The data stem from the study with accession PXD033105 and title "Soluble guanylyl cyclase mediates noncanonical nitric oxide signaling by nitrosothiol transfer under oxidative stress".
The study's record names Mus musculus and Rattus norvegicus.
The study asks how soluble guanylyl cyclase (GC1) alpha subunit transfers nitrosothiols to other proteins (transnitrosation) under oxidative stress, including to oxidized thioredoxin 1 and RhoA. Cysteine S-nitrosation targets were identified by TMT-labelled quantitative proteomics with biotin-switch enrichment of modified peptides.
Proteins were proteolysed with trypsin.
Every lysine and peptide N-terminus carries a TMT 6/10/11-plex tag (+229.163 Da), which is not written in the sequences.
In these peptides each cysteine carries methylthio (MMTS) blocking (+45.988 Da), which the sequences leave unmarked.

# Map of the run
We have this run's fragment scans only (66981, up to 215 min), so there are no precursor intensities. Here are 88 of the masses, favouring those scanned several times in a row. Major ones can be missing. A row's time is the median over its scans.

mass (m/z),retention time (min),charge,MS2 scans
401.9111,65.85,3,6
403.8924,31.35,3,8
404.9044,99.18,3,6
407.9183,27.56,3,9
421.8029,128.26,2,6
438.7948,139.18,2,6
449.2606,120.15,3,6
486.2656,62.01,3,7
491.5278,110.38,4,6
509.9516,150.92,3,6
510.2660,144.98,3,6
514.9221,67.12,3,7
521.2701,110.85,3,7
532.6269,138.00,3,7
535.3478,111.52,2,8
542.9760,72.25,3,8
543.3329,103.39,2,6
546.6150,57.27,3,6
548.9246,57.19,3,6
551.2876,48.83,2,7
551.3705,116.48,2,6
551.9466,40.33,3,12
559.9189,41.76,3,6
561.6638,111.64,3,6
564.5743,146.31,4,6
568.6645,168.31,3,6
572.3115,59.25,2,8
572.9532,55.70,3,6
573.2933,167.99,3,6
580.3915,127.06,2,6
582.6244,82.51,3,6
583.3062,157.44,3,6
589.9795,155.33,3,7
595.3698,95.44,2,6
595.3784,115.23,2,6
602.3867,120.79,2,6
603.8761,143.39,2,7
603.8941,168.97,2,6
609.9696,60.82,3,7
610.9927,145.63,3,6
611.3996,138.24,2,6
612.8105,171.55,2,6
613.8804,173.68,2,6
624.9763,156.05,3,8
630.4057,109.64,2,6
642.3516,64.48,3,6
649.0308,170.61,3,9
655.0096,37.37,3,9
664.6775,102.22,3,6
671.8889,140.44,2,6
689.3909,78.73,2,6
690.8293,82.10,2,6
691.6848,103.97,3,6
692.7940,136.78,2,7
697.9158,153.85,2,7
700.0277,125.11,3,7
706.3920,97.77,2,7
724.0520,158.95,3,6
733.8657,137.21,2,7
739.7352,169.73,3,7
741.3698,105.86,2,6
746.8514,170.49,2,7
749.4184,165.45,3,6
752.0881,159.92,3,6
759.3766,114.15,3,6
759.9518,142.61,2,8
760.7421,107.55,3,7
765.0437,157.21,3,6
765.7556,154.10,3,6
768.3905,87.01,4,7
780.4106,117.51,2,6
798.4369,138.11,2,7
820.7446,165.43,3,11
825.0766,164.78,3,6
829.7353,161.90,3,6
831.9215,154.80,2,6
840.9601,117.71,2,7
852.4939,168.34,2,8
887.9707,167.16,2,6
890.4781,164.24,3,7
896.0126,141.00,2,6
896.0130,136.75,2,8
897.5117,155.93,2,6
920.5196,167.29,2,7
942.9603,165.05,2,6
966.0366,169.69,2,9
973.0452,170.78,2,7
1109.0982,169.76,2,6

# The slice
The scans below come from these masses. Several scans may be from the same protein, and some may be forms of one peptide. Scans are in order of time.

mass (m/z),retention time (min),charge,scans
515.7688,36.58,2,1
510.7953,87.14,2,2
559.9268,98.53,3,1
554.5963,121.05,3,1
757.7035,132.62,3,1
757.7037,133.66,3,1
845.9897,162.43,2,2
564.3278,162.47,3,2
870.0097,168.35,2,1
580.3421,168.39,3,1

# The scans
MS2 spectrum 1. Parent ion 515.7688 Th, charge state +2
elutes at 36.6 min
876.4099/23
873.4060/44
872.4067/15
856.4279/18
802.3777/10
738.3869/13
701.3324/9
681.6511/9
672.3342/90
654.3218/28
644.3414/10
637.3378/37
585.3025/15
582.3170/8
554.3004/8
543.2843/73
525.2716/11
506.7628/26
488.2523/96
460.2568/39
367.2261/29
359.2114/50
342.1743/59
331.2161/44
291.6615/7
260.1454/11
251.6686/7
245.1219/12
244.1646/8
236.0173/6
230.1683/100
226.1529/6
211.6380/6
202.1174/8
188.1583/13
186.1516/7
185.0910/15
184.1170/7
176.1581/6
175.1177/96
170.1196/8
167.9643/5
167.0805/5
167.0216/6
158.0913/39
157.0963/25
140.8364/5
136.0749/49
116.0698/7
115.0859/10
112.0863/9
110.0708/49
Sequence: EEPSPSR, fairly confident
From: Adenylyl cyclase-associated protein 2 (Cap2, P52481, Rattus norvegicus)
Assigned peaks: [(112.0863, "immonium R-NH3"), (157.0963, "PS-CO internal"), (158.0913, "y1-NH3"), (167.0805, "PS-H2O internal"), (175.1177, "y1"), (185.0910, "PS internal"), (230.1683, "tag ion"), (245.1219, "y2-NH3"), (331.2161, "a1"), (342.1743, "y3-NH3"), (359.2114, "b1"), (460.2568, "a2"), (488.2523, "b2"), (506.7628, "parent-H2O++"), (525.2716, "y5-H2O"), (543.2843, "y5"), (585.3025, "b3"), (644.3414, "a4"), (654.3218, "b4-H2O"), (672.3342, "b4"), (856.4279, "b6")]
Probable co-eluting peptide: HTNYTM[Oxidation]EHIR (3+, m/z 516.26): y4 554.3004, b3 582.3170, y5 701.3324, y6 802.3777

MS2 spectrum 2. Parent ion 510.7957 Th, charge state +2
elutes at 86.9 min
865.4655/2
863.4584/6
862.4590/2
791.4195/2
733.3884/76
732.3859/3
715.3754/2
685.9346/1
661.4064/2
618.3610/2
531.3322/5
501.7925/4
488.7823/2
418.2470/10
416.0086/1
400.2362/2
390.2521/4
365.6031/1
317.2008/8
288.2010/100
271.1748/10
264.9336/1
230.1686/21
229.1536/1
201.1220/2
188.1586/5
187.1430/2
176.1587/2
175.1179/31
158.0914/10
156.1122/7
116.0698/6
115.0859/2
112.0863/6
Sequence: STLSDIR, fairly confident; STLSDLR, doubtful
From: Cilia and flagella associated protein 46 (Cfap46, E9Q2C0, Mus musculus)
Assigned peaks, taking the likeliest candidate: [(112.0863, "immonium R-NH3"), (158.0914, "y1-NH3"), (175.1179, "y1"), (201.1220, "LS internal"), (230.1686, "tag ion"), (271.1748, "y2-NH3"), (288.2010, "y2"), (317.2008, "b1"), (390.2521, "a2"), (400.2362, "b2-H2O"), (418.2470, "b2"), (501.7925, "parent-H2O++"), (531.3322, "b3"), (618.3610, "b4"), (715.3754, "b5-H2O"), (733.3884, "b5")]

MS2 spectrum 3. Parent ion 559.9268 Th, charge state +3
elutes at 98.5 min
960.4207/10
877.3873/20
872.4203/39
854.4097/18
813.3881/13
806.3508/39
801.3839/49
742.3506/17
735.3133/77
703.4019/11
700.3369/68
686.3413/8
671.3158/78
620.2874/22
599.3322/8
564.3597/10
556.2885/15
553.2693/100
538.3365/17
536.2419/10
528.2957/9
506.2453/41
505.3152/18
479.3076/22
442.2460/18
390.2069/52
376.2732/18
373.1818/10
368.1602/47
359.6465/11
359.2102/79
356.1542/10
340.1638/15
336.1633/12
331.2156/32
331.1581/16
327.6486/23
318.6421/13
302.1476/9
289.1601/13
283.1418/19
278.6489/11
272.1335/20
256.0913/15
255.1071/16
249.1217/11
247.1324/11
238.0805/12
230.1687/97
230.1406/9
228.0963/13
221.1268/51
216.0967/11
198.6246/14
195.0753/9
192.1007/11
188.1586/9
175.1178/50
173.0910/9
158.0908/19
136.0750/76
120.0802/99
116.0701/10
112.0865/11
Sequence: EM[Oxidation]NDAATFYTNR, confident
From: Adenylyl cyclase-associated protein 2 (Cap2, P52481, Rattus norvegicus)
Assigned peaks: [(112.0865, "immonium R-NH3"), (120.0802, "immonium F"), (136.0750, "immonium Y"), (158.0908, "y1-NH3"), (173.0910, "AT internal"), (175.1178, "y1"), (216.0967, "TN internal"), (221.1268, "TF-CO internal"), (230.1687, "tag ion"), (249.1217, "TF internal"), (272.1335, "y2-NH3"), (289.1601, "y2"), (331.2156, "a1"), (359.2102, "b1"), (373.1818, "y3-NH3"), (390.2069, "y3"), (442.2460, "b2-CH4SO"), (506.2453, "b2"), (536.2419, "y4-NH3"), (553.2693, "y4"), (556.2885, "b3-CH4SO"), (620.2874, "b3"), (671.3158, "b4-CH4SO"), (700.3369, "y5"), (735.3133, "b4"), (742.3506, "b5-CH4SO"), (801.3839, "y6"), (806.3508, "b5"), (813.3881, "b6-CH4SO"), (854.4097, "y7-H2O"), (872.4203, "y7"), (877.3873, "b6"), (960.4207, "b7-H2O")]

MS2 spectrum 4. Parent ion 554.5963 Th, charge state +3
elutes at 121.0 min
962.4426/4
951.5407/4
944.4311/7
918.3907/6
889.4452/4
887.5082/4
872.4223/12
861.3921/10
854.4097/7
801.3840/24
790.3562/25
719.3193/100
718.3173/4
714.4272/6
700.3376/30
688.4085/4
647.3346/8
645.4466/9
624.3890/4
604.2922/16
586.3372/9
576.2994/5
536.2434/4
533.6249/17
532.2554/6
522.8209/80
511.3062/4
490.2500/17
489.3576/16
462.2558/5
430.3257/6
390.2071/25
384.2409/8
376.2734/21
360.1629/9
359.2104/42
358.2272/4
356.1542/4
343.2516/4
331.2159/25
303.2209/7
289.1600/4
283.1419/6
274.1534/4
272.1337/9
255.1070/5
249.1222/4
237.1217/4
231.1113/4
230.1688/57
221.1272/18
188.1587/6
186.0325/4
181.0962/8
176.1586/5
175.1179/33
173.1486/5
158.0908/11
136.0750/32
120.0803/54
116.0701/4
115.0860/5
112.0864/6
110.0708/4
Compared with scan 3, this peptide measures about 15.99 Da lighter. The peaks in common include that scan's b1, y1, y2, y3, y5, y6 and y7. Shifted by that mass: that scan's b2 to 490.2500, b3 to 604.2922, b4 to 719.3193, b5 to 790.3562, b6 to 861.3921.
Sequence: EMNDAATFYTNR, confident
From: Adenylyl cyclase-associated protein 2 (Cap2, P52481, Rattus norvegicus)
Assigned peaks: [(112.0864, "immonium R-NH3"), (120.0803, "immonium F"), (136.0750, "immonium Y"), (158.0908, "y1-NH3"), (175.1179, "y1"), (221.1272, "TF-CO internal"), (230.1688, "tag ion"), (231.1113, "TF-H2O internal"), (249.1222, "TF internal"), (272.1337, "y2-NH3"), (289.1600, "y2"), (331.2159, "a1"), (359.2104, "b1"), (390.2071, "y3"), (462.2558, "a2"), (490.2500, "b2"), (536.2434, "y4-NH3"), (576.2994, "a3"), (604.2922, "b3"), (700.3376, "y5"), (719.3193, "b4"), (790.3562, "b5"), (801.3840, "y6"), (854.4097, "y7-H2O"), (861.3921, "b6"), (872.4223, "y7"), (944.4311, "b7-H2O"), (962.4426, "b7")]

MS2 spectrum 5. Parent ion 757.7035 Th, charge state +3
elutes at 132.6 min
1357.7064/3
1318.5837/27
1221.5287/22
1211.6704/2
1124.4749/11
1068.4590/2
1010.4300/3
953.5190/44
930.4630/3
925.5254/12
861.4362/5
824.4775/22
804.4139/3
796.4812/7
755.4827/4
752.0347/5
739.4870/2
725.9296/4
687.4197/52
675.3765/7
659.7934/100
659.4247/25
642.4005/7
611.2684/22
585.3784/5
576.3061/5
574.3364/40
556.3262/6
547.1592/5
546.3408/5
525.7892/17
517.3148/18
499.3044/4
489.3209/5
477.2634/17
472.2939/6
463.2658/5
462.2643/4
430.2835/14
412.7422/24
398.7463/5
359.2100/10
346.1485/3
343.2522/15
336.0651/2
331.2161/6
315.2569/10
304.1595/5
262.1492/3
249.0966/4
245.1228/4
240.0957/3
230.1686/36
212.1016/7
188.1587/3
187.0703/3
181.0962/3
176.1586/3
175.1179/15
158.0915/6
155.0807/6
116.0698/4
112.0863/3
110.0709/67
Sequence: LSSGLHEPPGGCGEVNSLSR, confident
From: Adenylyl cyclase-associated protein 2 (Cap2, P52481, Rattus norvegicus)
Assigned peaks: [(110.0709, "immonium H"), (112.0863, "immonium R-NH3"), (155.0807, "PG internal"), (158.0915, "y1-NH3"), (175.1179, "y1"), (187.0703, "GE internal"), (212.1016, "PGG internal"), (230.1686, "tag ion"), (245.1228, "y2-NH3"), (262.1492, "y2"), (315.2569, "a1"), (336.0651, "CGE internal"), (343.2522, "b1"), (412.7422, "b6++"), (430.2835, "b2"), (462.2643, "y4"), (477.2634, "b7++"), (489.3209, "a3"), (499.3044, "b3-H2O"), (517.3148, "b3"), (525.7892, "b8++"), (546.3408, "a4"), (547.1592, "PGGCGE internal"), (556.3262, "b4-H2O"), (574.3364, "b4"), (576.3061, "y5"), (611.2684, "y12++"), (659.4247, "a5"), (659.7934, "y13++"), (675.3765, "y6"), (687.4197, "b5"), (796.4812, "a6"), (804.4139, "y7"), (824.4775, "b6"), (861.4362, "y8"), (925.5254, "a7"), (953.5190, "b7"), (1010.4300, "y9"), (1124.4749, "y11"), (1221.5287, "y12"), (1318.5837, "y13")]

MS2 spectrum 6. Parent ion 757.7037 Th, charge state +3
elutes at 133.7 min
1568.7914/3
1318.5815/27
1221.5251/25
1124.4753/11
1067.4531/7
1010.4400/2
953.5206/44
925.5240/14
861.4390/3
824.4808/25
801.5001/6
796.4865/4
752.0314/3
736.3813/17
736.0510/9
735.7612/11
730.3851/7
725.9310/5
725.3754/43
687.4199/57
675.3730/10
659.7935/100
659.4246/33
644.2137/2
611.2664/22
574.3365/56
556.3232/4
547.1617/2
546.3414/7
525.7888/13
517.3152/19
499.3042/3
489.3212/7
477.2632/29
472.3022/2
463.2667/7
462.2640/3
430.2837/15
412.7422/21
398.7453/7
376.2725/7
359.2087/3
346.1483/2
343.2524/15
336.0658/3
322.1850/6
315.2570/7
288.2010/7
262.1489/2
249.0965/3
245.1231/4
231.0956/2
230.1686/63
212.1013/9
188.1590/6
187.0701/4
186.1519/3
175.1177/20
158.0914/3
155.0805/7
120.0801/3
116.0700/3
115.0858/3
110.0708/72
Same precursor as scan 5. Recurring here: that scan's y6, y8, y9, y11, y12, y12++, y13 and y13++.
Sequence: LSSGLHEPPGGCGEVNSLSR, confident
From: Adenylyl cyclase-associated protein 2 (Cap2, P52481, Rattus norvegicus)
Assigned peaks: [(110.0708, "immonium H"), (155.0805, "PG internal"), (158.0914, "y1-NH3"), (175.1177, "y1"), (187.0701, "GE internal"), (212.1013, "PGG internal"), (230.1686, "tag ion"), (245.1231, "y2-NH3"), (262.1489, "y2"), (315.2570, "a1"), (336.0658, "CGE internal"), (343.2524, "b1"), (412.7422, "b6++"), (430.2837, "b2"), (462.2640, "y4"), (477.2632, "b7++"), (489.3212, "a3"), (499.3042, "b3-H2O"), (517.3152, "b3"), (525.7888, "b8++"), (546.3414, "a4"), (547.1617, "PGGCGE internal"), (556.3232, "b4-H2O"), (574.3365, "b4"), (611.2664, "y12++"), (659.4246, "a5"), (659.7935, "y13++"), (675.3730, "y6"), (687.4199, "b5"), (752.0314, "parent-NH3+++"), (796.4865, "a6"), (824.4808, "b6"), (861.4390, "y8"), (925.5240, "a7"), (953.5206, "b7"), (1010.4400, "y9"), (1067.4531, "y10"), (1124.4753, "y11"), (1221.5251, "y12"), (1318.5815, "y13")]

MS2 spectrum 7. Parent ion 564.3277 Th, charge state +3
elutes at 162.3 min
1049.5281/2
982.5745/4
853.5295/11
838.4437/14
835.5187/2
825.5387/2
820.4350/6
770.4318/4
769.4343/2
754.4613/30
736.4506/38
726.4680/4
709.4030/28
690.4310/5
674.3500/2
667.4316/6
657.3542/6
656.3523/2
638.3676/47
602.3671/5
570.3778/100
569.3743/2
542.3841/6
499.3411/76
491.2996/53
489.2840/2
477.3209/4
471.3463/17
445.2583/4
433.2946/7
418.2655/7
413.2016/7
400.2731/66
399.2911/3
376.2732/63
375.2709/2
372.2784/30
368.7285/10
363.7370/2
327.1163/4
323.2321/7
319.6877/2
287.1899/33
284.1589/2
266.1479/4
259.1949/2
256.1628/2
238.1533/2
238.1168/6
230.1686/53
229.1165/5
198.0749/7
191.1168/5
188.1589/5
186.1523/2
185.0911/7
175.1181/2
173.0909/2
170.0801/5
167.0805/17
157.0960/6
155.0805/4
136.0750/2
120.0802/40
Sequence: GIVAPSVEAFDK, confident
From: Adenylyl cyclase-associated protein 2 (Cap2, P52481, Rattus norvegicus)
Assigned peaks: [(120.0802, "immonium F"), (157.0960, "PS-CO internal"), (167.0805, "PS-H2O internal"), (185.0911, "PS internal"), (229.1165, "VE internal"), (230.1686, "tag ion"), (259.1949, "a1"), (266.1479, "PSV-H2O internal"), (284.1589, "PSV internal"), (287.1899, "b1"), (319.6877, "y3++"), (372.2784, "a2"), (376.2732, "y1"), (400.2731, "b2"), (413.2016, "PSVE internal"), (471.3463, "a3"), (491.2996, "y2"), (499.3411, "b3"), (542.3841, "a4"), (570.3778, "b4"), (638.3676, "y3"), (667.4316, "b5"), (709.4030, "y4"), (726.4680, "a6"), (736.4506, "b6-H2O"), (754.4613, "b6"), (820.4350, "y5-H2O"), (825.5387, "a7"), (835.5187, "b7-H2O"), (838.4437, "y5"), (853.5295, "b7"), (982.5745, "b8")]

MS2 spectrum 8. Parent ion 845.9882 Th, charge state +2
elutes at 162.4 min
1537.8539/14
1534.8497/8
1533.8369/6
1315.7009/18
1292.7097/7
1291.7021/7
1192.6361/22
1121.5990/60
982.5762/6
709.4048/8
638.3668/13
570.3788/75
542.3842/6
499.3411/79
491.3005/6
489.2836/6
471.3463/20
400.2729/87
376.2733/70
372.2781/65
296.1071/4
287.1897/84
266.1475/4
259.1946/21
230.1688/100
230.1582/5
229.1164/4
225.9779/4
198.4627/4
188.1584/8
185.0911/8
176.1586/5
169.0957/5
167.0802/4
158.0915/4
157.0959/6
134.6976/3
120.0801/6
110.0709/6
The same neutral mass as scan 7, in a different charge state and at about the same time. Shared peaks include scan 7's b2, b3, b4, b8, y1, y2, y3 and y4.
Sequence: GIVAPSVEAFDK, confident
From: Adenylyl cyclase-associated protein 2 (Cap2, P52481, Rattus norvegicus)
Assigned peaks: [(120.0801, "immonium F"), (157.0959, "PS-CO internal"), (167.0802, "PS-H2O internal"), (169.0957, "AP internal"), (185.0911, "PS internal"), (229.1164, "VE internal"), (230.1688, "tag ion"), (259.1946, "a1"), (287.1897, "b1"), (372.2781, "a2"), (376.2733, "y1"), (400.2729, "b2"), (471.3463, "a3"), (491.3005, "y2"), (499.3411, "b3"), (542.3842, "a4"), (570.3788, "b4"), (638.3668, "y3"), (709.4048, "y4"), (982.5762, "b8"), (1121.5990, "y8"), (1192.6361, "y9"), (1291.7021, "y10"), (1292.7097, "y10 isotope"), (1315.7009, "b11")]

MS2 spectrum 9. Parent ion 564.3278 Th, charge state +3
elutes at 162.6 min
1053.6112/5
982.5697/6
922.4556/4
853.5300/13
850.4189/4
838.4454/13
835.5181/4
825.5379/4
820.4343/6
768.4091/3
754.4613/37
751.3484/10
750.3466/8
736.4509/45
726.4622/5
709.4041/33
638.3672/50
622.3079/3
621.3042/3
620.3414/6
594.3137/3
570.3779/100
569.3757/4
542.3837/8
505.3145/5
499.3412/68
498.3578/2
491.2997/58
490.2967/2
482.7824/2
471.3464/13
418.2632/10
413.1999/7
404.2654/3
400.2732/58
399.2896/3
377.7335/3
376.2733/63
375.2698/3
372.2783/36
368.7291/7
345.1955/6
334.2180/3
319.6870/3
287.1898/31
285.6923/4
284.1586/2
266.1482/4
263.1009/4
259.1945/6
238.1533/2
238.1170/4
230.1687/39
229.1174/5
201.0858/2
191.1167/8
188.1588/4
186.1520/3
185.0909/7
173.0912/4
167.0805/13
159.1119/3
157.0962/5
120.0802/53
Same neutral mass as scan 8, in a different charge state and at about the same time. Shared peaks include scan 8's b2, b3, b4, b8, y1, y2, y3 and y4.
Sequence: GIVAPSVEAFDK, confident
From: Adenylyl cyclase-associated protein 2 (Cap2, P52481, Rattus norvegicus)
Assigned peaks: [(120.0802, "immonium F"), (157.0962, "PS-CO internal"), (167.0805, "PS-H2O internal"), (173.0912, "EA-CO internal"), (185.0909, "PS internal"), (201.0858, "EA internal"), (229.1174, "VE internal"), (230.1687, "tag ion"), (259.1945, "a1"), (263.1009, "FD internal"), (266.1482, "PSV-H2O internal"), (284.1586, "PSV internal"), (287.1898, "b1"), (319.6870, "y3++"), (372.2783, "a2"), (376.2733, "y1"), (400.2732, "b2"), (413.1999, "PSVE internal"), (471.3464, "a3"), (491.2997, "y2"), (499.3412, "b3"), (542.3837, "a4"), (570.3779, "b4"), (638.3672, "y3"), (709.4041, "y4"), (726.4622, "a6"), (736.4509, "b6-H2O"), (754.4613, "b6"), (820.4343, "y5-H2O"), (825.5379, "a7"), (835.5181, "b7-H2O"), (838.4454, "y5"), (853.5300, "b7"), (982.5697, "b8"), (1053.6112, "b9")]

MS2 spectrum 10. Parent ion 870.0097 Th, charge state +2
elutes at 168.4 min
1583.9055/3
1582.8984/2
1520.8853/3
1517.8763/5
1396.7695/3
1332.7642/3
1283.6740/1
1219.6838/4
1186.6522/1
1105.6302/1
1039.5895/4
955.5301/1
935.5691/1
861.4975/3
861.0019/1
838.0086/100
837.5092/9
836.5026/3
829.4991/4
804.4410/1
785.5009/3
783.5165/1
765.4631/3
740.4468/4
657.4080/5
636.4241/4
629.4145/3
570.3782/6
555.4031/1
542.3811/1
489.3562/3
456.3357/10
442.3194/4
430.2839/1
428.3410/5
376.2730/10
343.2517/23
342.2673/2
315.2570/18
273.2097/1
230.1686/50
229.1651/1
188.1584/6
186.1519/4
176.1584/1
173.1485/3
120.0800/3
Sequence: LINSM[Oxidation]VAEFLK, confident
From: Adenylyl cyclase-associated protein 2 (Cap2, P52481, Rattus norvegicus)
Assigned peaks: [(120.0800, "immonium F"), (230.1686, "tag ion"), (315.2570, "a1"), (343.2517, "b1"), (376.2730, "y1"), (428.3410, "a2"), (456.3357, "b2"), (489.3562, "y2"), (542.3811, "a3"), (570.3782, "b3"), (629.4145, "a4"), (636.4241, "y3"), (657.4080, "b4"), (740.4468, "b5-CH4SO"), (765.4631, "y4"), (804.4410, "b5"), (836.5026, "y5"), (838.0086, "parent-CH4SO++"), (861.0019, "parent-H2O++"), (861.4975, "parent-NH3++"), (935.5691, "y6"), (1039.5895, "b8-CH4SO"), (1105.6302, "y8-CH4SO"), (1186.6522, "b9-CH4SO"), (1219.6838, "y9-CH4SO"), (1283.6740, "y9"), (1332.7642, "y10-CH4SO"), (1396.7695, "y10")]

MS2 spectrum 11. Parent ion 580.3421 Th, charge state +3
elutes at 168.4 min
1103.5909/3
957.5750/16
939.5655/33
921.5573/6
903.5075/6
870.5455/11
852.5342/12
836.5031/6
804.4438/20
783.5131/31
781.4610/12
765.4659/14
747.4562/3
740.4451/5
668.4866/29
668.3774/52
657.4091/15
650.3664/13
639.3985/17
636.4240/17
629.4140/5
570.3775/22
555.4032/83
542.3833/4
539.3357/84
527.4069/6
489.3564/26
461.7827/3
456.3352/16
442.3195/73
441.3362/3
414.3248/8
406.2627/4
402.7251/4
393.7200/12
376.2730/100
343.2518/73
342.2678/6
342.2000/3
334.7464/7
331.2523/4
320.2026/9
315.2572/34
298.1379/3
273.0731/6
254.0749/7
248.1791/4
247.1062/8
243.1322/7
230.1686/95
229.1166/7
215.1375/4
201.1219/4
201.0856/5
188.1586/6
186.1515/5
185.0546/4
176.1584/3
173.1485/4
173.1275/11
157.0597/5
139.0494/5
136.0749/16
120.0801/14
Same neutral mass as scan 10, at another charge and at about the same time. Recurring here: scan 10's b3, b4, b5, y1, y2, y3, y4 and y5.
Sequence: LINSM[Oxidation]VAEFLK, confident
From: Adenylyl cyclase-associated protein 2 (Cap2, P52481, Rattus norvegicus)
Assigned peaks: [(120.0801, "immonium F"), (230.1686, "tag ion"), (315.2572, "a1"), (343.2518, "b1"), (376.2730, "y1"), (456.3352, "b2"), (489.3564, "y2"), (542.3833, "a3"), (570.3775, "b3"), (629.4140, "a4"), (636.4240, "y3"), (639.3985, "b4-H2O"), (657.4091, "b4"), (740.4451, "b5-CH4SO"), (747.4562, "y4-H2O"), (765.4659, "y4"), (804.4438, "b5"), (836.5031, "y5"), (903.5075, "b6"), (1103.5909, "b8")]

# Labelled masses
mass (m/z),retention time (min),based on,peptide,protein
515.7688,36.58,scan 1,EEPSPSR,Cap2
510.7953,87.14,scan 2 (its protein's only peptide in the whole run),STLSDIR,Cfap46 (rests on one peptide)
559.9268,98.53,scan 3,EM[Oxidation]NDAATFYTNR,Cap2
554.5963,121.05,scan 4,EMNDAATFYTNR,Cap2
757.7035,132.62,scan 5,LSSGLHEPPGGCGEVNSLSR,Cap2
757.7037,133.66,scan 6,LSSGLHEPPGGCGEVNSLSR,Cap2
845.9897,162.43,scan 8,GIVAPSVEAFDK,Cap2
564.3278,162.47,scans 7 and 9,GIVAPSVEAFDK,Cap2
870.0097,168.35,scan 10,LINSM[Oxidation]VAEFLK,Cap2
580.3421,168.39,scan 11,LINSM[Oxidation]VAEFLK,Cap2

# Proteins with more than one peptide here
- Scans 1, 3, 4, 5, 6, 7, 8, 9, 10 and 11: 5 peptides of Adenylyl cyclase-associated protein 2 (Cap2, P52481, Rattus norvegicus). These scans cover residues 21-63, 159-170 and 255-261 of its 477 residues.